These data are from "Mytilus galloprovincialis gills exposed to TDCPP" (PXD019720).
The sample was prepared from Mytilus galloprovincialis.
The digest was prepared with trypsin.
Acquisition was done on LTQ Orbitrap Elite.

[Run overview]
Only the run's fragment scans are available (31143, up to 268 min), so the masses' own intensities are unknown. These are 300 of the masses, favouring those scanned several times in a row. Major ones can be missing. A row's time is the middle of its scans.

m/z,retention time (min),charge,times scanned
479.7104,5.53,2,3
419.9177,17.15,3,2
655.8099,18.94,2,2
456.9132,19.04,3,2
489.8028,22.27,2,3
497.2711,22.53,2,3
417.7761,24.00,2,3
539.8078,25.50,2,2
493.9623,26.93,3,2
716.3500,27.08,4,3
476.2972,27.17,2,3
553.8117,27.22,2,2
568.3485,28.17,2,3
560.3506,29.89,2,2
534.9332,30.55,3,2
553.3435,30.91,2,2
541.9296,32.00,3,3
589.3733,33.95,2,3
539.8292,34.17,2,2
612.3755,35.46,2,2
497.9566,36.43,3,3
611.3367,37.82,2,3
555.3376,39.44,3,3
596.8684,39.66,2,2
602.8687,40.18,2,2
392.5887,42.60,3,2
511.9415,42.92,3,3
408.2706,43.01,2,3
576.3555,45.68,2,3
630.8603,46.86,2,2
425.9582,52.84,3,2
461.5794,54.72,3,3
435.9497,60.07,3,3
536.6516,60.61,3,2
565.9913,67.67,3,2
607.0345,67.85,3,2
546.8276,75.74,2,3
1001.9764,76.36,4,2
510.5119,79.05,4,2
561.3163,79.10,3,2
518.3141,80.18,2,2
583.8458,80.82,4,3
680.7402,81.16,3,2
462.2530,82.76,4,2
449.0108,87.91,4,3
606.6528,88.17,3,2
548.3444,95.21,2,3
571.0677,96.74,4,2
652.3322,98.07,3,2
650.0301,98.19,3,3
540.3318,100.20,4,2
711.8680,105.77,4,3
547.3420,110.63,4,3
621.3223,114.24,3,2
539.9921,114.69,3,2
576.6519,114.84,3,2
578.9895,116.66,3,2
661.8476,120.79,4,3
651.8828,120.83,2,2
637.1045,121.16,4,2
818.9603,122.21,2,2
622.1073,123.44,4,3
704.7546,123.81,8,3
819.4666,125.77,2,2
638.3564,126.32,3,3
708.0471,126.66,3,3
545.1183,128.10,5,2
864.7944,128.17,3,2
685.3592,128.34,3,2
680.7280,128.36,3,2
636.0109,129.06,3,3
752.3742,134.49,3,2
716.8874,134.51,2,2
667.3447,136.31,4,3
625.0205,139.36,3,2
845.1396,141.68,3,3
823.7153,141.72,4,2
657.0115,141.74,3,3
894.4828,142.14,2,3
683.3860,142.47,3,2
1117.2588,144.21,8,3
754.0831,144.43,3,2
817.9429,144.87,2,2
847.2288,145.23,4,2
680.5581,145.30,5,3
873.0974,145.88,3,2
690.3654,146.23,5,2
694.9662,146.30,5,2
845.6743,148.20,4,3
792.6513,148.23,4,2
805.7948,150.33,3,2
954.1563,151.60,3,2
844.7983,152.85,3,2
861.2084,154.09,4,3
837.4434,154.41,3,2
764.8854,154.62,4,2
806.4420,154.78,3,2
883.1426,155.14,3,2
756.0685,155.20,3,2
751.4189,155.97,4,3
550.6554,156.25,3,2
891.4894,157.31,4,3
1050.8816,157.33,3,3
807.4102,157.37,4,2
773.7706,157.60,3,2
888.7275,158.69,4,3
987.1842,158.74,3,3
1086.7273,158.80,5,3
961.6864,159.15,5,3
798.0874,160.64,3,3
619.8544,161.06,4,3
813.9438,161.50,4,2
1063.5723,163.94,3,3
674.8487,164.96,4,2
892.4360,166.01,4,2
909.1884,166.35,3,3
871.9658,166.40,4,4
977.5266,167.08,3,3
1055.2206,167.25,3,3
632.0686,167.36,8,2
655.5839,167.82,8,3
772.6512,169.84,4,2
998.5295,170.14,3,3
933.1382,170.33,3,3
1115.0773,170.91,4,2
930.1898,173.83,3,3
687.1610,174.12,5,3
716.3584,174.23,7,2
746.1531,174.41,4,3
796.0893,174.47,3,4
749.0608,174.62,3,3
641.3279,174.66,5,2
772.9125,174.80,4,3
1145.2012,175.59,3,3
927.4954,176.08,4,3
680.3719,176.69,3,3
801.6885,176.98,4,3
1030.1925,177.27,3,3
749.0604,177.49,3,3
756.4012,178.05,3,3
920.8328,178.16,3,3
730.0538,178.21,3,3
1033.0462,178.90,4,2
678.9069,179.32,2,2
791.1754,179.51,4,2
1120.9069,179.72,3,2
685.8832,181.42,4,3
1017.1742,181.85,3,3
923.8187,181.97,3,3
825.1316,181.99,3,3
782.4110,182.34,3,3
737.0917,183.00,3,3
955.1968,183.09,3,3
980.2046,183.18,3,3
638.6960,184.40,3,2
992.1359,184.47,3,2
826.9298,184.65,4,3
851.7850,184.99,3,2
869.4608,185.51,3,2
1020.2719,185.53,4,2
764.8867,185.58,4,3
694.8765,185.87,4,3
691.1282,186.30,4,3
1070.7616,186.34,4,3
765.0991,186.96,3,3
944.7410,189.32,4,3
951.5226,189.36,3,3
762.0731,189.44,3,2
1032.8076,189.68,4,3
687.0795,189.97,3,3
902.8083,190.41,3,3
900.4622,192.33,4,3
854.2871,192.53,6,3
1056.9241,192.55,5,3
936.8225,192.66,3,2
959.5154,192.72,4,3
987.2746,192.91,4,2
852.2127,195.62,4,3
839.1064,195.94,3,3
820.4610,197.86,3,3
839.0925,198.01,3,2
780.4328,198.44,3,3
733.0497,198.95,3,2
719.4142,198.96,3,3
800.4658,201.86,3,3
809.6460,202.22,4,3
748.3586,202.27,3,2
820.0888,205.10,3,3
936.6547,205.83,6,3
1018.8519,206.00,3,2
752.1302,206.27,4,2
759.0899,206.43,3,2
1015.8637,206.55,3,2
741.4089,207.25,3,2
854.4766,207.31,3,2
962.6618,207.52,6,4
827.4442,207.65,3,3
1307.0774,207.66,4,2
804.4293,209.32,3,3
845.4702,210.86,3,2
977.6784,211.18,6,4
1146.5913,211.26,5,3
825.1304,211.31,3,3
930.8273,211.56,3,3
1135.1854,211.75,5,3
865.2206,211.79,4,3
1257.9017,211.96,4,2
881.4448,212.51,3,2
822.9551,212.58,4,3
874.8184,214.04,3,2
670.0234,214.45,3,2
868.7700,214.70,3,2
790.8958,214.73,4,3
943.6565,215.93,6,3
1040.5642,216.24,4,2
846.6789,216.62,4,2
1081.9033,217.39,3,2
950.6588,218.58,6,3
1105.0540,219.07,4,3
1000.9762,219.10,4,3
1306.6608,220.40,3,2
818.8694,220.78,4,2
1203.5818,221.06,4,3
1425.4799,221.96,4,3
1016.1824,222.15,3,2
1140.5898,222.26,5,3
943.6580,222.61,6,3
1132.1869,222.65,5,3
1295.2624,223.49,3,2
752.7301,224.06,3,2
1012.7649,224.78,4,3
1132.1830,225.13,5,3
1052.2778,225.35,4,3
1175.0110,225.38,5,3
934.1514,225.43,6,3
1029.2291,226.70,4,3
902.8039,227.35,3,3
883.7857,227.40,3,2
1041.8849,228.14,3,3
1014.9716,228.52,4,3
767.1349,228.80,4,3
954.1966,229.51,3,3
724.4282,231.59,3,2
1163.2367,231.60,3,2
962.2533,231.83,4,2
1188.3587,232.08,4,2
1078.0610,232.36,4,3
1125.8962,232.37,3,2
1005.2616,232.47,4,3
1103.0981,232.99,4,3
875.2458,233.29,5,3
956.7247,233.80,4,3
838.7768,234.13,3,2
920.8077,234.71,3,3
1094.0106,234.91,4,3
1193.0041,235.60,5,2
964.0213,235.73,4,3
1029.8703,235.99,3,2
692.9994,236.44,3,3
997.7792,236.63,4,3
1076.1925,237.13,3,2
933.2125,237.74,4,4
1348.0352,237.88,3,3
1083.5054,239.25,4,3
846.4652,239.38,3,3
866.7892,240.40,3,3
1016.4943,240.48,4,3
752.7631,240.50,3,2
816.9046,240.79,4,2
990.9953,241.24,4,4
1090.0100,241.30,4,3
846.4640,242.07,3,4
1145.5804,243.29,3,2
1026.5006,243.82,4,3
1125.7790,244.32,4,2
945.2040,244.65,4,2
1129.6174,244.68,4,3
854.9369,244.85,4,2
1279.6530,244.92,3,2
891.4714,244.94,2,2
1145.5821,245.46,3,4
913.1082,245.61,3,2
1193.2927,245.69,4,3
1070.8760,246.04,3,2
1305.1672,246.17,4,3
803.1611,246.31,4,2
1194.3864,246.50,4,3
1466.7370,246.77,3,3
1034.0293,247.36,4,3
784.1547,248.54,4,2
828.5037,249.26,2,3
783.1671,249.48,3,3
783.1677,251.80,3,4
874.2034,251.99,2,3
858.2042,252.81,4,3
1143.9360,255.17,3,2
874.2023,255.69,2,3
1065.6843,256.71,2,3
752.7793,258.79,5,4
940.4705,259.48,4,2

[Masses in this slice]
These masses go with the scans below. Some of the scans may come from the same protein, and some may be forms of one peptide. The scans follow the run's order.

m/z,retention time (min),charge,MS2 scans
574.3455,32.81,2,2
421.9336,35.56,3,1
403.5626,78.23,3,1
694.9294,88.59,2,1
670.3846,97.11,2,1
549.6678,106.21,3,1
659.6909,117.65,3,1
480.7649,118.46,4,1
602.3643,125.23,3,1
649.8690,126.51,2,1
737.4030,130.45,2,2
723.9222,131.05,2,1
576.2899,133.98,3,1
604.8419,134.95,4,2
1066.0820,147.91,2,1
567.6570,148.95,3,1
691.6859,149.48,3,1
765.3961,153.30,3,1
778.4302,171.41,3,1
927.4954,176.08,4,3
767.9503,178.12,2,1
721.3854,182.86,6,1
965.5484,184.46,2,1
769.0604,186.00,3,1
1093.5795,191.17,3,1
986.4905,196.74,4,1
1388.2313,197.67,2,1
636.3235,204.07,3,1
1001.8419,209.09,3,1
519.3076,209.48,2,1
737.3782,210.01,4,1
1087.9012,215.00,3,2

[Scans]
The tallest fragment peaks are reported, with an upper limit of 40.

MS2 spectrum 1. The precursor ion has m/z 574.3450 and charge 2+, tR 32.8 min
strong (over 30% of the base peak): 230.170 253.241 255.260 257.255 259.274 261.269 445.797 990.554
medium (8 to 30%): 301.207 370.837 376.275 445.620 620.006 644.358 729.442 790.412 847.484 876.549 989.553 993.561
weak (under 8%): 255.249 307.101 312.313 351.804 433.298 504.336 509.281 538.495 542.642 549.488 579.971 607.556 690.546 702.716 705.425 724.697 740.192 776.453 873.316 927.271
Ranking: {"[TMT6plex]-AASNAAGK[TMT6plex]": "strong, 90%"}
Source protein: Pumilio homology domain family member 6 (MGAL_10B007275, A0A8B6EXD8)
Labelled peaks: 376.28 -> y1, 433.30 -> y2, 504.34 -> y3, 776.45 -> y6, 847.48 -> y7, 301.21 -> b1, 644.36 -> b5, 230.17 -> intact tag

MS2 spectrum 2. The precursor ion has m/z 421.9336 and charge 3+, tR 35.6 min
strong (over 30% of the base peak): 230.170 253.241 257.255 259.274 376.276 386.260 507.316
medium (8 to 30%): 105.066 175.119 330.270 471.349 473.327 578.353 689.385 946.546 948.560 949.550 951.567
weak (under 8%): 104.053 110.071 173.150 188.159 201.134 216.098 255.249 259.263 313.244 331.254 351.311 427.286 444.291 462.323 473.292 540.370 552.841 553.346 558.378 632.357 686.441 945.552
Ranking: {"LK[TMT6plex]SQAMK[TMT6plex]": "very strong, 99%"}
Source protein: Major vault protein (MGAL_10B062589, A0A8B6C847)
Labelled peaks: 376.28 -> y1, 507.32 -> y2, 578.35 -> y3, 471.35 -> b2, 558.38 -> b3, 686.44 -> b4, 689.39 -> y4-NH3, 540.37 -> b3-H2O, 104.05 -> immonium M, 230.17 -> intact tag

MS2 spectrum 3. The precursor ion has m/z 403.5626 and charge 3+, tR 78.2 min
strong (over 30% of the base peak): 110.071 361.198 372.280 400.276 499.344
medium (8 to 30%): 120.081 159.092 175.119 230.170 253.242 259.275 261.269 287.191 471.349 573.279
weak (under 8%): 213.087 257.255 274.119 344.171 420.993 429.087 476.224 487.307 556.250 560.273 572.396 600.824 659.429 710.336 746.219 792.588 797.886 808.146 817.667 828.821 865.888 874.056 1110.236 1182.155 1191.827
Ranking: {"[TMT6plex]-GLVHPDWR": "very strong, 99%"}
Source protein: HECT-type E3 ubiquitin transferase (MGAL_10B066880, A0A8B6G1D3)
Labelled peaks: 175.12 -> y1, 361.20 -> y2, 476.22 -> y3, 573.28 -> y4, 710.34 -> y5, 287.19 -> b1, 400.28 -> b2, 499.34 -> b3, 344.17 -> y2-NH3, 556.25 -> y4-NH3, 372.28 -> a2, 471.35 -> a3, 213.09 -> internal PD, 110.07 -> immonium H, 159.09 -> immonium W, 230.17 -> intact tag

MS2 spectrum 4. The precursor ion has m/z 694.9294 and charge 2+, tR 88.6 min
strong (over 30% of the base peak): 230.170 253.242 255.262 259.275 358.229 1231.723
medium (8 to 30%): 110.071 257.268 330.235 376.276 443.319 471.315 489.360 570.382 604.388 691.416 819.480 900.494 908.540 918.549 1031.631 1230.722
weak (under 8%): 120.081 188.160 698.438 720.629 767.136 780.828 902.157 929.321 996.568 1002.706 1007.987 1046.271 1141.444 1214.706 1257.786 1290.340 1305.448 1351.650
Ranking: {"[TMT6plex]-QIVQSDIK[TMT6plex]": "very strong, 99%"}
Source protein: Serrate RNA effector molecule homolog (MGAL_10B021945, A0A8B6DIC8)
Labelled peaks: 376.28 -> y1, 489.36 -> y2, 604.39 -> y3, 691.42 -> y4, 819.48 -> y5, 918.55 -> y6, 1031.63 -> y7, 358.23 -> b1, 471.32 -> b2, 570.38 -> b3, 698.44 -> b4, 900.49 -> b6, 996.57 -> b7-NH3, 330.24 -> a1, 443.32 -> a2, 230.17 -> intact tag

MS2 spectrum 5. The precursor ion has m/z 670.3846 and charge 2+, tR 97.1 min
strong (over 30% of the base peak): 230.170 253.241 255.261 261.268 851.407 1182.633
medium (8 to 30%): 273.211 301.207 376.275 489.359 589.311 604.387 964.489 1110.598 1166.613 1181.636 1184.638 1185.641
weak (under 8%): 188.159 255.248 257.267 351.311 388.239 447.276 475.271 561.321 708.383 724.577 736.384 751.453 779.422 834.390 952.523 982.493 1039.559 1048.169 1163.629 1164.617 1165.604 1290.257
Ranking: {"[TMT6plex]-ASSNFDLK[TMT6plex]": "very strong, 99%"}
Source protein: Alpha-1,4 glucan phosphorylase (MGAL_10B047227, A0A8B6CW94)
Labelled peaks: 376.28 -> y1, 489.36 -> y2, 604.39 -> y3, 751.45 -> y4, 952.52 -> y6, 1039.56 -> y7, 301.21 -> b1, 388.24 -> b2, 475.27 -> b3, 589.31 -> b4, 736.38 -> b5, 851.41 -> b6, 964.49 -> b7, 273.21 -> a1, 447.28 -> a3, 561.32 -> a4, 708.38 -> a5, 230.17 -> intact tag

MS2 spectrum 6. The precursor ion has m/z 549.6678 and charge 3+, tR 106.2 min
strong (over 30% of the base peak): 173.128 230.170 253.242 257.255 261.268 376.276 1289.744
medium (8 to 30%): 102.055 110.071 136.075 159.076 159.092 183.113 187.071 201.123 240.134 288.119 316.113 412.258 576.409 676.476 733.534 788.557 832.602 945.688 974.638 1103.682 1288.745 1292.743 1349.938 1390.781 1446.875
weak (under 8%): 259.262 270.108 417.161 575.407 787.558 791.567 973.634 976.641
Ranking: {"VTGEEWLVK[TMT6plex]K[TMT6plex]": "very strong, 99%"}
Source protein: Major vault protein (MGAL_10B062589, A0A8B6C847)
Labelled peaks: 376.28 -> y1, 733.53 -> y2, 832.60 -> y3, 945.69 -> y4, 1446.88 -> y8, 201.12 -> b2, 183.11 -> b2-H2O, 240.13 -> b3-H2O, 173.13 -> a2, 270.11 -> internal TGE-H2O, 288.12 -> internal TGE, 316.11 -> internal GEE, 417.16 -> internal TGEE, 102.06 -> immonium E, 159.09 -> immonium W, 230.17 -> intact tag

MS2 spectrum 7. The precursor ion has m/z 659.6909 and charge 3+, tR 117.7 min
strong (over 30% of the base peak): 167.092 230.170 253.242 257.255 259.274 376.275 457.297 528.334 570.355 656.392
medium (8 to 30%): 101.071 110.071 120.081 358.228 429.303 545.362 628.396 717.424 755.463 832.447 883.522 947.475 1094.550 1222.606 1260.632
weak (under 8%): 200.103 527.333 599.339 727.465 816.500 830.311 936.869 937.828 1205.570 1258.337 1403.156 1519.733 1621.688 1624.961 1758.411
Ranking: {"[TMT6plex]-GAVAQVQFDDFH[Carbamidomethyl]K[TMT6plex]": "strong, 90%"}
Source protein: Major vault protein (MGAL_10B062589, A0A8B6C847)
Labelled peaks: 376.28 -> y1, 570.36 -> y2, 717.42 -> y3, 832.45 -> y4, 947.48 -> y5, 1094.55 -> y6, 1222.61 -> y7, 358.23 -> b2, 457.30 -> b3, 528.33 -> b4, 656.39 -> b5, 755.46 -> b6, 883.52 -> b7, 1260.63 -> b10, 1205.57 -> y7-NH3, 429.30 -> a3, 628.40 -> a5, 727.47 -> a6, 200.10 -> internal AQ, 101.07 -> immonium Q, 110.07 -> immonium H, 120.08 -> immonium F, 230.17 -> intact tag

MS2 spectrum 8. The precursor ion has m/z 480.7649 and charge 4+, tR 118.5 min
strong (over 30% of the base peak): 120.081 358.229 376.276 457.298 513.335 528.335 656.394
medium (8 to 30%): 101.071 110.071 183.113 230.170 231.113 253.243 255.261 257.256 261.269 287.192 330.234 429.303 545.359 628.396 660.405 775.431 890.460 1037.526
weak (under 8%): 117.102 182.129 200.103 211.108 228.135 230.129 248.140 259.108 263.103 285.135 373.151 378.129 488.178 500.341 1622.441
Against scan 7, this peptide measures about 57.02 Da lighter. Shared peaks include scan 7's b2, b3, b4, b5 and y1. Moved by the same mass: scan 7's y2 to 513.34, y3 to 660.41, y4 to 775.43, y5 to 890.46, y6 to 1037.53.
Ranking: {"[TMT6plex]-GAVAQVQFDDFHK[TMT6plex]": "very strong, 99%"}
Source protein: Major vault protein (MGAL_10B062589, A0A8B6C847)
Labelled peaks: 376.28 -> y1, 513.34 -> y2, 660.41 -> y3, 775.43 -> y4, 890.46 -> y5, 1037.53 -> y6, 287.19 -> b1, 358.23 -> b2, 457.30 -> b3, 528.34 -> b4, 656.39 -> b5, 330.23 -> a2, 429.30 -> a3, 500.34 -> a4, 628.40 -> a5, 200.10 -> internal AQ, 228.14 -> internal QV, 263.10 -> internal FD, 285.14 -> internal FH, 378.13 -> internal FDD, 101.07 -> immonium Q, 110.07 -> immonium H, 120.08 -> immonium F, 230.17 -> intact tag

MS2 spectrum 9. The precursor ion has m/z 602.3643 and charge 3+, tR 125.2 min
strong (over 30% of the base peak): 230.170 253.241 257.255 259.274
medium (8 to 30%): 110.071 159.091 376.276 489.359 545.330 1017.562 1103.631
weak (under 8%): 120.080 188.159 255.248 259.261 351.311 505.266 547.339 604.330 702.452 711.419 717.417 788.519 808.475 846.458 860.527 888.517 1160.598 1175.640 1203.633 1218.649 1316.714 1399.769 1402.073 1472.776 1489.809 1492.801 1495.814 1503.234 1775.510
Ranking: {"[TMT6plex]-K[TMT6plex]N[Deamidated]GEEWLIK[TMT6plex]": "very strong, 99%"}
Source protein: Major vault protein (MGAL_10B062589, A0A8B6C847)
Labelled peaks: 376.28 -> y1, 489.36 -> y2, 788.52 -> y4, 1103.63 -> y7, 1218.65 -> y8, 702.45 -> b2, 888.52 -> b4, 1017.56 -> b5, 1203.63 -> b6, 1316.71 -> b7, 860.53 -> a4, 1175.64 -> a6, 159.09 -> immonium W, 230.17 -> intact tag

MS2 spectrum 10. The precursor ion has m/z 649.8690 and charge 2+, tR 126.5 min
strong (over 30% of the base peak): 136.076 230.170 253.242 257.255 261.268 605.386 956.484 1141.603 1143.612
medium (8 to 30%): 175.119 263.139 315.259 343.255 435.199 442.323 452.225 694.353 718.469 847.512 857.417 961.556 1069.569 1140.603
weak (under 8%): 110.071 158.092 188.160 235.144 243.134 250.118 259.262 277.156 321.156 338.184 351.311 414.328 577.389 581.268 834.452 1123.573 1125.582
Ranking: {"[TMT6plex]-IVYLENYR": "very strong, 99%"}
Source protein: Alpha-1,4 glucan phosphorylase (MGAL_10B047227, A0A8B6CW94)
Labelled peaks: 175.12 -> y1, 338.18 -> y2, 452.23 -> y3, 581.27 -> y4, 694.35 -> y5, 857.42 -> y6, 956.48 -> y7, 343.26 -> b1, 442.32 -> b2, 605.39 -> b3, 718.47 -> b4, 847.51 -> b5, 961.56 -> b6, 158.09 -> y1-NH3, 321.16 -> y2-NH3, 435.20 -> y3-NH3, 315.26 -> a1, 414.33 -> a2, 577.39 -> a3, 235.14 -> internal VY-CO, 243.13 -> internal LE, 263.14 -> internal VY, 277.16 -> internal YL, 136.08 -> immonium Y, 230.17 -> intact tag

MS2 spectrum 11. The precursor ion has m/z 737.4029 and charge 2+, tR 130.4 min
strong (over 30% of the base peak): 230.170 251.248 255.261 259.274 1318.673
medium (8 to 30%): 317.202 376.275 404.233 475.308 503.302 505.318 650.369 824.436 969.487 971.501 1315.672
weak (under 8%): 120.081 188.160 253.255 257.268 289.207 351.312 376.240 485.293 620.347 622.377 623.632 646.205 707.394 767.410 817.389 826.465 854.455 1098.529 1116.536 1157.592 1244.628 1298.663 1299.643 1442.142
Ranking: {"[TMT6plex]-SSVFGFDEK[TMT6plex]": "very strong, 99%"}
Source protein: a variant or close relative of Major vault protein (MGAL_10B062589, A0A8B6C847)
Labelled peaks: 376.28 -> y1, 505.32 -> y2, 620.35 -> y3, 767.41 -> y4, 824.44 -> y5, 971.50 -> y6, 1157.59 -> y8, 317.20 -> b1, 404.23 -> b2, 503.30 -> b3, 650.37 -> b4, 707.39 -> b5, 854.46 -> b6, 969.49 -> b7, 1098.53 -> b8, 485.29 -> b3-H2O, 289.21 -> a1, 376.24 -> a2, 475.31 -> a3, 622.38 -> a4, 826.47 -> a6, 120.08 -> immonium F, 230.17 -> intact tag

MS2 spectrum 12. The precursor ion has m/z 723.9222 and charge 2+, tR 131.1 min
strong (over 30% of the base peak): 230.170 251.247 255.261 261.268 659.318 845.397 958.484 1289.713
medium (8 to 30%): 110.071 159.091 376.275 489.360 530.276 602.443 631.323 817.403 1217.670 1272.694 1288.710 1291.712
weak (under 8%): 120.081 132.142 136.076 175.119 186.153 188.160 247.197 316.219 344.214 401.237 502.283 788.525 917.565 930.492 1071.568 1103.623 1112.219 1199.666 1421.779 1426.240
Compared with scan 9, the neutral mass is about 358.24 Da lighter. Recurring here: scan 9's y1, y2, y4 and y7. Moved by the same mass: scan 9's b2 to 344.21 (b1 here), b4 to 530.28 (b3 here), b5 to 659.32 (b4 here), b6 to 845.40 (b5 here), b7 to 958.48 (b6 here).
Ranking: {"[TMT6plex]-NGEEWLIK[TMT6plex]": "very strong, 99%"}
Source protein: Major vault protein (MGAL_10B062589, A0A8B6C847)
Labelled peaks: 376.28 -> y1, 489.36 -> y2, 602.44 -> y3, 788.53 -> y4, 917.57 -> y5, 1103.62 -> y7, 344.21 -> b1, 401.24 -> b2, 530.28 -> b3, 659.32 -> b4, 845.40 -> b5, 958.48 -> b6, 1071.57 -> b7, 316.22 -> a1, 502.28 -> a3, 631.32 -> a4, 817.40 -> a5, 930.49 -> a6, 159.09 -> immonium W, 230.17 -> intact tag

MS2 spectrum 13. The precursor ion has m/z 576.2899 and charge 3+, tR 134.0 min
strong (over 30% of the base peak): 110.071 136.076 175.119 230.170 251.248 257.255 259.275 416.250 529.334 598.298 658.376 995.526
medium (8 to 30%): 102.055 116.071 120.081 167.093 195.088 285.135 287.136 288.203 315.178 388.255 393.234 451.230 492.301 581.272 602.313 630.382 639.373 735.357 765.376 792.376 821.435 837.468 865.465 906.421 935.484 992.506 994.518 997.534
Ranking: {"[TMT6plex]-WIEYNGHFFER": "very strong, 99%"}
Source protein: WSC domain-containing protein (MGAL_10B035930, A0A8B6FL04)
Labelled peaks: 175.12 -> y1, 451.23 -> y3, 598.30 -> y4, 735.36 -> y5, 792.38 -> y6, 906.42 -> y7, 416.25 -> b1, 529.33 -> b2, 658.38 -> b3, 821.44 -> b4, 935.48 -> b5, 992.51 -> b6, 287.14 -> y2-NH3, 581.27 -> y4-NH3, 388.26 -> a1, 630.38 -> a3, 167.09 -> internal GH-CO, 195.09 -> internal GH, 285.14 -> internal HF, 102.06 -> immonium E, 110.07 -> immonium H, 120.08 -> immonium F, 136.08 -> immonium Y, 230.17 -> intact tag

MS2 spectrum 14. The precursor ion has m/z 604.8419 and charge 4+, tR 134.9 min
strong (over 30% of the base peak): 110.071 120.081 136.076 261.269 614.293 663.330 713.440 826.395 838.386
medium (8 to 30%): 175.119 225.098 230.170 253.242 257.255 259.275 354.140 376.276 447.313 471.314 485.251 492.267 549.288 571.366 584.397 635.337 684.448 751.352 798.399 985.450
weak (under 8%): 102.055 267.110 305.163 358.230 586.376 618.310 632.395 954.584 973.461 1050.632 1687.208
Ranking: {"[TMT6plex]-QLLELQANSAAVESTGQAK[TMT6plex]": "strong, 90%"}
Source protein: Major vault protein (MGAL_10B062589, A0A8B6C847)
Labelled peaks: 376.28 -> y1, 447.31 -> y2, 632.40 -> y4, 358.23 -> b1, 471.31 -> b2, 584.40 -> b3, 713.44 -> b4, 954.58 -> b6, 102.06 -> immonium E, 230.17 -> intact tag

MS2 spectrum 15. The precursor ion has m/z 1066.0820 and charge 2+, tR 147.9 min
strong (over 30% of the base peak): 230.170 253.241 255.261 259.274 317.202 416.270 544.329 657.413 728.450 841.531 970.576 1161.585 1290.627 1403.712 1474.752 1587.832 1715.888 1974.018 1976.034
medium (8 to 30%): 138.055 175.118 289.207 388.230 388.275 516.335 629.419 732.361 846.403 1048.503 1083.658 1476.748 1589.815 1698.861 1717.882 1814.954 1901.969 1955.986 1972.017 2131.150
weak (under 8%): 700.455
Ranking: {"[TMT6plex]-SVQLAIEITTNSQEAAAR": "very strong, 99%"}
Source protein: Major vault protein (MGAL_10B062589, A0A8B6C847)
Labelled peaks: 175.12 -> y1, 388.23 -> y4, 732.36 -> y7, 846.40 -> y8, 1048.50 -> y10, 1161.59 -> y11, 1290.63 -> y12, 1403.71 -> y13, 1474.75 -> y14, 1587.83 -> y15, 1715.89 -> y16, 317.20 -> b1, 416.27 -> b2, 544.33 -> b3, 657.41 -> b4, 728.45 -> b5, 841.53 -> b6, 970.58 -> b7, 1083.66 -> b8, 1814.95 -> b15, 1698.86 -> y16-NH3, 289.21 -> a1, 388.28 -> a2, 516.34 -> a3, 629.42 -> a4, 700.46 -> a5, 2131.15 -> p, 230.17 -> intact tag

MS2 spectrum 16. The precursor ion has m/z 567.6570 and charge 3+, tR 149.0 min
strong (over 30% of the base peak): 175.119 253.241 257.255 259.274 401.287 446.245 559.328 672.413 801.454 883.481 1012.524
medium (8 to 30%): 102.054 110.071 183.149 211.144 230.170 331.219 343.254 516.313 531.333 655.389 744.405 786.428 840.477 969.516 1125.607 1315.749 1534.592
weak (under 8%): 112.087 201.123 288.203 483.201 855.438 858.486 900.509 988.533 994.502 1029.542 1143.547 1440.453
Ranking: {"[TMT6plex]-TDIIEPMRDILR": "very strong, 99%"}
Source protein: Uncharacterized protein (MGAL_10B028609, A0A8B6DTP8)
Labelled peaks: 175.12 -> y1, 288.20 -> y2, 401.29 -> y3, 516.31 -> y4, 900.51 -> y7, 331.22 -> b1, 446.25 -> b2, 559.33 -> b3, 672.41 -> b4, 801.45 -> b5, 1029.54 -> b7, 655.39 -> y5-NH3, 786.43 -> y6-NH3, 883.48 -> y7-NH3, 1012.52 -> y8-NH3, 1125.61 -> y9-NH3, 531.33 -> a3, 102.05 -> immonium E, 112.09 -> immonium R-NH3, 230.17 -> intact tag

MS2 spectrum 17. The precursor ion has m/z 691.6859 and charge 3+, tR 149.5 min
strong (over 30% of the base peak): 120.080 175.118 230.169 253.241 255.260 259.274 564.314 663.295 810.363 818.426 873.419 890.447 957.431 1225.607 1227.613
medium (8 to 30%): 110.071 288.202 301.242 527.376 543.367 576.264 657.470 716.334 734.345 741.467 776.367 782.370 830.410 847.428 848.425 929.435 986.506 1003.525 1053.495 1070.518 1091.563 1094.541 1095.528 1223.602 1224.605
Ranking: {"[TMT6plex]-GEC[Carbamidomethyl]SFFLLPGERFER": "very strong, 99%"}
Source protein: Major vault protein (MGAL_10B062589, A0A8B6C847)
Labelled peaks: 175.12 -> y1, 890.45 -> y7, 1003.53 -> y8, 576.26 -> b3, 663.30 -> b4, 810.36 -> b5, 957.43 -> b6, 1070.52 -> b7, 776.37 -> y6-NH3, 873.42 -> y7-NH3, 986.51 -> y8-NH3, 782.37 -> a5, 929.44 -> a6, 716.33 -> internal PGERFE, 120.08 -> immonium F, 230.17 -> intact tag

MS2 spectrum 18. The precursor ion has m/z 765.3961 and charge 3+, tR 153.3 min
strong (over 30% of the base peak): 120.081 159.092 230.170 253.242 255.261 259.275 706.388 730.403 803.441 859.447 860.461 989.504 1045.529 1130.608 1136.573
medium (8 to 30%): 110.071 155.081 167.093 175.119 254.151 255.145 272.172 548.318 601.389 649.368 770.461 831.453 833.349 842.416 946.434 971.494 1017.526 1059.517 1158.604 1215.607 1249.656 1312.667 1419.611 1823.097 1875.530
Ranking: {"[TMT6plex]-RTAGDEWLFEGPGTYIPR": "very strong, 99%"}
Source protein: Major vault protein (MGAL_10B062589, A0A8B6C847)
Labelled peaks: 175.12 -> y1, 272.17 -> y2, 548.32 -> y4, 649.37 -> y5, 706.39 -> y6, 803.44 -> y7, 860.46 -> y8, 989.50 -> y9, 1136.57 -> y10, 1249.66 -> y11, 730.40 -> b5, 859.45 -> b6, 1045.53 -> b7, 1158.60 -> b8, 255.15 -> y2-NH3, 971.49 -> y9-H2O, 842.42 -> b6-NH3, 831.45 -> a6, 1017.53 -> a7, 1130.61 -> a8, 155.08 -> internal GP, 120.08 -> immonium F, 159.09 -> immonium W, 230.17 -> intact tag

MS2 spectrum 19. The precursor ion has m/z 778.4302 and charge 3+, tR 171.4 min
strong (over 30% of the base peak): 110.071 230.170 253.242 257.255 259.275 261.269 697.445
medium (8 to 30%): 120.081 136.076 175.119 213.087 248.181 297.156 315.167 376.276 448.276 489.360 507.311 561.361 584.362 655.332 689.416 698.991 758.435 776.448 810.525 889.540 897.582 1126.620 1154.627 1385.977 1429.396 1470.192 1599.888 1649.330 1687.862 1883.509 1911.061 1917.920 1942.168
Ranking: {"[TMT6plex]-AFLQSLPDNISDQDAIK[TMT6plex]": "strong, 90%"}
Source protein: Serrate RNA effector molecule homolog (MGAL_10B021945, A0A8B6DIC8)
Labelled peaks: 376.28 -> y1, 489.36 -> y2, 448.28 -> b2, 561.36 -> b3, 689.42 -> b4, 776.45 -> b5, 889.54 -> b6, 758.44 -> b5-H2O, 120.08 -> immonium F, 230.17 -> intact tag

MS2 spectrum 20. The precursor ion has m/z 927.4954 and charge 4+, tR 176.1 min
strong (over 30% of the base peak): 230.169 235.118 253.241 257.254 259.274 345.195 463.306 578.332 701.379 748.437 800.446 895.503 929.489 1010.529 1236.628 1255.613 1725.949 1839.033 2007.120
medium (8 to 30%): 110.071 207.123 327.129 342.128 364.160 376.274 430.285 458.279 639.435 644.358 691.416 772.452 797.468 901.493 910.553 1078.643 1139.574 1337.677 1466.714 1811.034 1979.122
Ranking: {"[TMT6plex]-DIWGVEPNDIK[TMT6plex]LPAPHETPEDFGLDSK[TMT6plex]": "very strong, 99%"}
Source protein: Alpha-1,4 glucan phosphorylase (MGAL_10B047227, A0A8B6CW94)
Labelled peaks: 376.27 -> y1, 463.31 -> y2, 578.33 -> y3, 691.42 -> y4, 748.44 -> y5, 895.50 -> y6, 1010.53 -> y7, 1139.57 -> y8, 1236.63 -> y9, 1337.68 -> y10, 1466.71 -> y11, 345.20 -> b1, 458.28 -> b2, 644.36 -> b3, 701.38 -> b4, 800.45 -> b5, 929.49 -> b6, 1255.61 -> b9, 1725.95 -> b11, 1839.03 -> b12, 2007.12 -> b14, 430.29 -> a2, 772.45 -> a5, 901.49 -> a6, 1811.03 -> a12, 1979.12 -> a14, 207.12 -> internal PH-CO, 235.12 -> internal PH, 327.13 -> internal PND, 342.13 -> internal PED, 364.16 -> internal PHE, 639.44 -> internal K[TMT6plex]LPA, 797.47 -> internal PNDIK[TMT6plex], 910.55 -> internal PNDIK[TMT6plex]L, 110.07 -> immonium H, 230.17 -> intact tag

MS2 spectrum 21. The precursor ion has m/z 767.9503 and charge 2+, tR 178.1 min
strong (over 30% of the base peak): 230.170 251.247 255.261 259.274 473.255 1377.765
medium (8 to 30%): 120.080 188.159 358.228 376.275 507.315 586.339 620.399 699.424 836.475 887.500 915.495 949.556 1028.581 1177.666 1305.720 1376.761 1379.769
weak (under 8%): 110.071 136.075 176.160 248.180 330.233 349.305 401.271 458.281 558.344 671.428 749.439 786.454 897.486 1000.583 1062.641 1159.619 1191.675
Ranking: {"[TMT6plex]-QDILSELMK[TMT6plex]": "very strong, 99%"}
Source protein: Calcium binding protein 39 (MGAL_10B079328, A0A8B6E768)
Labelled peaks: 376.28 -> y1, 507.32 -> y2, 620.40 -> y3, 749.44 -> y4, 836.48 -> y5, 949.56 -> y6, 1062.64 -> y7, 1177.67 -> y8, 358.23 -> b1, 473.26 -> b2, 586.34 -> b3, 699.42 -> b4, 786.45 -> b5, 915.50 -> b6, 1028.58 -> b7, 1159.62 -> b8, 897.49 -> b6-H2O, 330.23 -> a1, 558.34 -> a3, 671.43 -> a4, 887.50 -> a6, 1000.58 -> a7, 230.17 -> intact tag

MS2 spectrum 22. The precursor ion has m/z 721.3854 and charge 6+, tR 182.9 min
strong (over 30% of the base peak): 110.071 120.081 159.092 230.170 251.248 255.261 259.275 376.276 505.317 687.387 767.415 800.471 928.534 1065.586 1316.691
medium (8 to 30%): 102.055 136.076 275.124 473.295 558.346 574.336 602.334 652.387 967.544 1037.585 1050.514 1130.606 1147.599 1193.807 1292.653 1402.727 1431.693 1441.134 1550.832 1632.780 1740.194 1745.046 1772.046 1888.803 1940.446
Ranking: {"[TMT6plex]-TINELQHHIDVDFTK[TMT6plex]DEIQDWYK[TMT6plex]DFEK[TMT6plex]": "strong, 90%"}
Source protein: Neurocalcin delta (MGAL_10B050608, A0A8B6G7I8)
Labelled peaks: 376.28 -> y1, 505.32 -> y2, 652.39 -> y3, 767.42 -> y4, 558.35 -> b3, 687.39 -> b4, 800.47 -> b5, 928.53 -> b6, 1065.59 -> b7, 275.12 -> internal HH, 473.30 -> internal K[TMT6plex]D, 574.34 -> internal TK[TMT6plex]D, 602.33 -> internal K[TMT6plex]DE, 102.06 -> immonium E, 110.07 -> immonium H, 120.08 -> immonium F, 136.08 -> immonium Y, 159.09 -> immonium W, 230.17 -> intact tag

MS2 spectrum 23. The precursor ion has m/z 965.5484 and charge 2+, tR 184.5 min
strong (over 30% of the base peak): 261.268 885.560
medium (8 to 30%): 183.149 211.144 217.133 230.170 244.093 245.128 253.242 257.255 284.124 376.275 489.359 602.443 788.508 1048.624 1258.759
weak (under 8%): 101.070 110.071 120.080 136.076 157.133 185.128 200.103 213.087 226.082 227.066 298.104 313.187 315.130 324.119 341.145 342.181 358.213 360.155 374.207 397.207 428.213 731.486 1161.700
Ranking: {"LAQDPFPLYPGEILK[TMT6plex]": "very strong, 99%"}
Source protein: Major vault protein (MGAL_10B062589, A0A8B6C847)
Labelled peaks: 376.28 -> y1, 489.36 -> y2, 602.44 -> y3, 731.49 -> y4, 788.51 -> y5, 885.56 -> y6, 1048.62 -> y7, 1161.70 -> y8, 1258.76 -> y9, 185.13 -> b2, 313.19 -> b3, 428.21 -> b4, 157.13 -> a2, 183.15 -> internal PL-CO, 200.10 -> internal AQ, 211.14 -> internal PL, 213.09 -> internal DP, 217.13 -> internal PF-CO, 244.09 -> internal QD, 245.13 -> internal PF, 284.12 -> internal PGE, 315.13 -> internal AQD, 341.15 -> internal QDP, 342.18 -> internal PFP, 358.21 -> internal FPL, 360.16 -> internal DPF, 374.21 -> internal PLY, 397.21 -> internal PGEI, 101.07 -> immonium Q, 120.08 -> immonium F, 136.08 -> immonium Y, 230.17 -> intact tag

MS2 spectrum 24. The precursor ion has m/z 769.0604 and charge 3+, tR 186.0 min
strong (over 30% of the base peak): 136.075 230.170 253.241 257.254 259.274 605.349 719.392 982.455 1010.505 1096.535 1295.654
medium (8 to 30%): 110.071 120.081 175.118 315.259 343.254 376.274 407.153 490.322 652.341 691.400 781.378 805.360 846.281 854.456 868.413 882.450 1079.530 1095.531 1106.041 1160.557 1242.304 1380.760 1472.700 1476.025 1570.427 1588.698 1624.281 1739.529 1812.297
Ranking: {"[TMT6plex]-IFDNYQSLLNSENYVTR": "very strong, 99%"}
Source protein: Calcium binding protein 39 (MGAL_10B079328, A0A8B6E768)
Labelled peaks: 175.12 -> y1, 652.34 -> y5, 781.38 -> y6, 868.41 -> y7, 982.46 -> y8, 1095.53 -> y9, 1295.65 -> y11, 343.25 -> b1, 490.32 -> b2, 605.35 -> b3, 719.39 -> b4, 882.45 -> b5, 1010.51 -> b6, 1079.53 -> b7-H2O, 315.26 -> a1, 854.46 -> a5, 407.15 -> internal ENY, 120.08 -> immonium F, 136.08 -> immonium Y, 230.17 -> intact tag, 1096.54 -> y9 isotope

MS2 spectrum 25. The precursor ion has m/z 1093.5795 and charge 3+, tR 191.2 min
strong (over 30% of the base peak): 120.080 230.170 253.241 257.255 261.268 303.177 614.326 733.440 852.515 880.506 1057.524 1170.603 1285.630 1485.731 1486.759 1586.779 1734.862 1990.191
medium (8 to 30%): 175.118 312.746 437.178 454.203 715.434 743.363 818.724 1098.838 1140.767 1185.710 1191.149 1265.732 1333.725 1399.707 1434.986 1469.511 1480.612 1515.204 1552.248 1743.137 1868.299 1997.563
Ranking: {"EVFK[TMT6plex]FPQNNLVFTSIDIQSVEPVDQR": "strong, 90%"}
Source protein: Major vault protein (MGAL_10B062589, A0A8B6C847)
Labelled peaks: 175.12 -> y1, 303.18 -> y2, 614.33 -> y5, 743.36 -> y6, 1057.52 -> y9, 1170.60 -> y10, 1285.63 -> y11, 1485.73 -> y13, 1586.78 -> y14, 733.44 -> b4, 880.51 -> b5, 715.43 -> b4-H2O, 852.52 -> a5, 454.20 -> internal PQNN, 120.08 -> immonium F, 230.17 -> intact tag

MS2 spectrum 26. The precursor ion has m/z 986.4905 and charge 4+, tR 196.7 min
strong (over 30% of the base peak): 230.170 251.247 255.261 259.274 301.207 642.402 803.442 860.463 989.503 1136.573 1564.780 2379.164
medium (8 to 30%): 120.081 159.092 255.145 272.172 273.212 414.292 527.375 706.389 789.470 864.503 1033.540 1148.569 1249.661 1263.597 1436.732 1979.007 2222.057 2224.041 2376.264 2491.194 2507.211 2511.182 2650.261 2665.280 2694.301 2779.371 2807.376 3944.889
Against scan 18, this peptide measures about 1648.77 Da heavier. Recurring here: that scan's y2, y6, y7, y8, y9, y10 and y11. Shifted by that mass: scan 18's b5 to 2379.16 (b17 here), b7 to 2694.30 (b19 here), b8 to 2807.38 (b20 here).
Ranking: {"[TMT6plex]-AILDFEDDDEEK[TMT6plex]RTAGDEWLFEGPGTYIPR": "very strong, 99%"}
Source protein: Major vault protein (MGAL_10B062589, A0A8B6C847)
Labelled peaks: 272.17 -> y2, 706.39 -> y6, 803.44 -> y7, 860.46 -> y8, 989.50 -> y9, 1136.57 -> y10, 1249.66 -> y11, 1564.78 -> y13, 301.21 -> b1, 414.29 -> b2, 527.38 -> b3, 642.40 -> b4, 789.47 -> b5, 1033.54 -> b7, 1148.57 -> b8, 1263.60 -> b9, 2379.16 -> b17, 2694.30 -> b19, 2807.38 -> b20, 255.15 -> y2-NH3, 2491.19 -> b18-NH3, 273.21 -> a1, 2779.37 -> a20, 120.08 -> immonium F, 159.09 -> immonium W, 230.17 -> intact tag

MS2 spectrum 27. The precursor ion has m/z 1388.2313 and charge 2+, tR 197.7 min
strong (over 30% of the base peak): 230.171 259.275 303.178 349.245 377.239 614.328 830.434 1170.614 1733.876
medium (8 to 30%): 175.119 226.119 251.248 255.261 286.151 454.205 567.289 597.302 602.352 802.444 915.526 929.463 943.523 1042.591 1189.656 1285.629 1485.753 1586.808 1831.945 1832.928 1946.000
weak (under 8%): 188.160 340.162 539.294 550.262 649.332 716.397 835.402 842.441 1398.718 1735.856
Relative to scan 25, the neutral mass is about 503.27 Da lighter. The peaks in common include that scan's y1, y2, y5, y10, y11, y13 and y14. Moved by the same mass: that scan's b5 to 377.24 (b1 here).
Ranking: {"[TMT6plex]-FPQNNLVFTSIDIQSVEPVDQR": "very strong, 99%"}
Source protein: Major vault protein (MGAL_10B062589, A0A8B6C847)
Labelled peaks: 175.12 -> y1, 303.18 -> y2, 614.33 -> y5, 842.44 -> y7, 929.46 -> y8, 1170.61 -> y10, 1285.63 -> y11, 1398.72 -> y12, 1485.75 -> y13, 1586.81 -> y14, 1733.88 -> y15, 1832.93 -> y16, 1946.00 -> y17, 377.24 -> b1, 602.35 -> b3, 716.40 -> b4, 830.43 -> b5, 943.52 -> b6, 1042.59 -> b7, 1189.66 -> b8, 286.15 -> y2-NH3, 597.30 -> y5-NH3, 349.25 -> a1, 802.44 -> a5, 915.53 -> a6, 226.12 -> internal PQ, 340.16 -> internal PQN, 454.21 -> internal PQNN, 567.29 -> internal PQNNL, 230.17 -> intact tag

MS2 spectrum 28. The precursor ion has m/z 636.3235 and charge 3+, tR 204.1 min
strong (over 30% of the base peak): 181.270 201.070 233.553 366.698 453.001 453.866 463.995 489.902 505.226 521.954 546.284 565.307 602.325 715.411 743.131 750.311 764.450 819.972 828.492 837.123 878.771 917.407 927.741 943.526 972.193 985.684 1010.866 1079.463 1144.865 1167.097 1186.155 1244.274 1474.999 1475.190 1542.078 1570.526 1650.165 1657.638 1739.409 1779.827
Ranking: {"[TMT6plex]-C[Carbamidomethyl]DMNLTDLLGELQR": "strong, 90%"}
Source protein: Protein transport protein SEC23 (MGAL_10B000911, A0A8B6BZ28)
Labelled peaks: 602.33 -> y5, 715.41 -> y6, 828.49 -> y7, 943.53 -> y8, 505.23 -> b2, 750.31 -> b4, 1079.46 -> b7

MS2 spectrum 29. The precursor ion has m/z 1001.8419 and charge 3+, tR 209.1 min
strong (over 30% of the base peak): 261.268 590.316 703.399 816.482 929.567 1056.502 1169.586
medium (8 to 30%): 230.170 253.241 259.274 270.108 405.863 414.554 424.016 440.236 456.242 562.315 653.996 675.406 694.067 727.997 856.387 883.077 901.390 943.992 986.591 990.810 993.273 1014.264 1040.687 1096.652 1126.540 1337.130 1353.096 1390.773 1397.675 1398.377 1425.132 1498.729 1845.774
Ranking: {"[TMT6plex]-SLC[Carbamidomethyl]LLLGPDFC[Carbamidomethyl]TDIITVETADH[Carbamidomethyl]AR": "weak, 40%", "other": "weak, 60%"}
Source protein: Major vault protein (MGAL_10B062589, A0A8B6C847), if the peptide is right
Labelled peaks: 440.24 -> y3, 856.39 -> y7, 1056.50 -> y9, 1169.59 -> y10, 1498.73 -> y13, 590.32 -> b3, 703.40 -> b4, 816.48 -> b5, 929.57 -> b6, 986.59 -> b7, 562.32 -> a3, 675.41 -> a4, 270.11 -> internal GPD, 230.17 -> intact tag

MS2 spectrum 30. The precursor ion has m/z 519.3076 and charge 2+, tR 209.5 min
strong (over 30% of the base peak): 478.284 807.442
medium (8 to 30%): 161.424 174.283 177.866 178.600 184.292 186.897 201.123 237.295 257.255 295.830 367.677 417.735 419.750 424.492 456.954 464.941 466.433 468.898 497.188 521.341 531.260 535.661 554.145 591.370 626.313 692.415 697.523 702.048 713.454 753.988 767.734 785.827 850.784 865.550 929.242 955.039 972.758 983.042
Ranking: none found

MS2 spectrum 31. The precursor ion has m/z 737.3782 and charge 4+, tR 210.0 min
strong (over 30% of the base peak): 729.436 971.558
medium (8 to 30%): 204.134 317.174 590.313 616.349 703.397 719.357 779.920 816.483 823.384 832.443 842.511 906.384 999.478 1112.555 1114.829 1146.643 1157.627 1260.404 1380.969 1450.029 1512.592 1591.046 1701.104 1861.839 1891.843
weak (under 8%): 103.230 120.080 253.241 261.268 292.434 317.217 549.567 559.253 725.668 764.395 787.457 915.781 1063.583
Ranking: {"[TMT6plex]-SLC[Carbamidomethyl]LLLGPDFC[Carbamidomethyl]TDIITVETADHAR": "weak, 60%", "other": "weak, 40%"}
Source protein: Major vault protein (MGAL_10B062589, A0A8B6C847), if the peptide is right
Labelled peaks: 999.48 -> y9, 1112.56 -> y10, 590.31 -> b3, 703.40 -> b4, 816.48 -> b5, 120.08 -> immonium F

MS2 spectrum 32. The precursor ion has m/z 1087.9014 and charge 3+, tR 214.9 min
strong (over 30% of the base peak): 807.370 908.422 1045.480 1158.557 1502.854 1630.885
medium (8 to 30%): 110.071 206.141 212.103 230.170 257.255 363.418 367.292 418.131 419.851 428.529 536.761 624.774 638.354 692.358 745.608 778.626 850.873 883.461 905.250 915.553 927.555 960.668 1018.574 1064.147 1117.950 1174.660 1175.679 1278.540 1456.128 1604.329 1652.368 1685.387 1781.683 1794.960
Ranking: {"[TMT6plex]-MTDTETHIPNVYEEVVGVVNITTLTTR": "strong, 90%"}
Source protein: a variant or close relative of Major vault protein (MGAL_10B062589, A0A8B6C847)
Labelled peaks: 1018.57 -> y9, 1174.66 -> y11, 1630.89 -> y15, 807.37 -> b5, 908.42 -> b6, 1045.48 -> b7, 1158.56 -> b8, 110.07 -> immonium H, 230.17 -> intact tag

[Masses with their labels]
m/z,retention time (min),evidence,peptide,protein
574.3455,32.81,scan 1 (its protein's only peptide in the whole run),[TMT6plex]-AASNAAGK[TMT6plex],Pumilio homology domain family member 6 (A0A8B6EXD8) (rests on one peptide)
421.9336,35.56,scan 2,LK[TMT6plex]SQAMK[TMT6plex],Major vault protein (A0A8B6C847)
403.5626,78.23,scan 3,[TMT6plex]-GLVHPDWR,HECT-type E3 ubiquitin transferase (A0A8B6G1D3)
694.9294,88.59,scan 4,[TMT6plex]-QIVQSDIK[TMT6plex],Serrate RNA effector molecule homolog (A0A8B6DIC8)
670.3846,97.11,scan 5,[TMT6plex]-ASSNFDLK[TMT6plex],"Alpha-1,4 glucan phosphorylase (A0A8B6CW94)"
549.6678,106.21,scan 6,VTGEEWLVK[TMT6plex]K[TMT6plex],Major vault protein (A0A8B6C847)
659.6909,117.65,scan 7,[TMT6plex]-GAVAQVQFDDFH[Carbamidomethyl]K[TMT6plex],Major vault protein (A0A8B6C847)
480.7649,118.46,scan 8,[TMT6plex]-GAVAQVQFDDFHK[TMT6plex],Major vault protein (A0A8B6C847)
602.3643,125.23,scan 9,[TMT6plex]-K[TMT6plex]N[Deamidated]GEEWLIK[TMT6plex],Major vault protein (A0A8B6C847)
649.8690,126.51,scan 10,[TMT6plex]-IVYLENYR,"Alpha-1,4 glucan phosphorylase (A0A8B6CW94)"
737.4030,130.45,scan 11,[TMT6plex]-SSVFGFDEK[TMT6plex],a variant or close relative of Major vault protein (A0A8B6C847)
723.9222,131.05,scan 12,[TMT6plex]-NGEEWLIK[TMT6plex],Major vault protein (A0A8B6C847)
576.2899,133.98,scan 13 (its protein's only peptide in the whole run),[TMT6plex]-WIEYNGHFFER,WSC domain-containing protein (A0A8B6FL04) (rests on one peptide)
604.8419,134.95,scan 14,[TMT6plex]-QLLELQANSAAVESTGQAK[TMT6plex],Major vault protein (A0A8B6C847)
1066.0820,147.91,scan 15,[TMT6plex]-SVQLAIEITTNSQEAAAR,Major vault protein (A0A8B6C847)
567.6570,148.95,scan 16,[TMT6plex]-TDIIEPMRDILR,Uncharacterized protein (A0A8B6DTP8)
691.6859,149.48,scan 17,[TMT6plex]-GEC[Carbamidomethyl]SFFLLPGERFER,Major vault protein (A0A8B6C847)
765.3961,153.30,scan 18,[TMT6plex]-RTAGDEWLFEGPGTYIPR,Major vault protein (A0A8B6C847)
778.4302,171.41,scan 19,[TMT6plex]-AFLQSLPDNISDQDAIK[TMT6plex],Serrate RNA effector molecule homolog (A0A8B6DIC8)
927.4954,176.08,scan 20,[TMT6plex]-DIWGVEPNDIK[TMT6plex]LPAPHETPEDFGLDSK[TMT6plex],"Alpha-1,4 glucan phosphorylase (A0A8B6CW94)"
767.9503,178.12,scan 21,[TMT6plex]-QDILSELMK[TMT6plex],Calcium binding protein 39 (A0A8B6E768)
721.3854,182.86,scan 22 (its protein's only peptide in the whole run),[TMT6plex]-TINELQHHIDVDFTK[TMT6plex]DEIQDWYK[TMT6plex]DFEK[TMT6plex],Neurocalcin delta (A0A8B6G7I8) (rests on one peptide)
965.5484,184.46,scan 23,LAQDPFPLYPGEILK[TMT6plex],Major vault protein (A0A8B6C847)
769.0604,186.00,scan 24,[TMT6plex]-IFDNYQSLLNSENYVTR,Calcium binding protein 39 (A0A8B6E768)
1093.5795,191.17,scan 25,EVFK[TMT6plex]FPQNNLVFTSIDIQSVEPVDQR,Major vault protein (A0A8B6C847)
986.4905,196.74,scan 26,[TMT6plex]-AILDFEDDDEEK[TMT6plex]RTAGDEWLFEGPGTYIPR,Major vault protein (A0A8B6C847)
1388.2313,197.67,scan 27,[TMT6plex]-FPQNNLVFTSIDIQSVEPVDQR,Major vault protein (A0A8B6C847)
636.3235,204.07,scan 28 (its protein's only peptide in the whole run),[TMT6plex]-C[Carbamidomethyl]DMNLTDLLGELQR,Protein transport protein SEC23 (A0A8B6BZ28) (rests on one peptide)
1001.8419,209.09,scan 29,[TMT6plex]-SLC[Carbamidomethyl]LLLGPDFC[Carbamidomethyl]TDIITVETADH[Carbamidomethyl]AR (only a guess),"Major vault protein (A0A8B6C847), if the peptide is right"
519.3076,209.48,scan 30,no label,-
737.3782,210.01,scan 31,[TMT6plex]-SLC[Carbamidomethyl]LLLGPDFC[Carbamidomethyl]TDIITVETADHAR (uncertain),"Major vault protein (A0A8B6C847), if the peptide is right"
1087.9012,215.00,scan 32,[TMT6plex]-MTDTETHIPNVYEEVVGVVNITTLTTR,a variant or close relative of Major vault protein (A0A8B6C847)

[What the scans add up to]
- Scans 2, 6, 7, 8, 9, 11, 12, 14, 15, 17, 18, 23, 25, 26, 27 and 32: 15 peptides of Major vault protein (MGAL_10B062589, A0A8B6C847) or of its close relatives. Scans 29 and 31 may belong here too.
- Scans 4 and 19: 2 peptides of Serrate RNA effector molecule homolog (MGAL_10B021945, A0A8B6DIC8). These scans cover residues 140-156 and 526-533 of its 892 residues.
- Scans 5, 10 and 20: 3 peptides of Alpha-1,4 glucan phosphorylase (MGAL_10B047227, A0A8B6CW94). These scans cover residues 250-257, 644-651 and 825-851 of its 855 residues.
- Scans 21 and 24: 2 peptides of Calcium binding protein 39 (MGAL_10B079328, A0A8B6E768). These scans cover residues 123-131 and 209-225 of its 338 residues.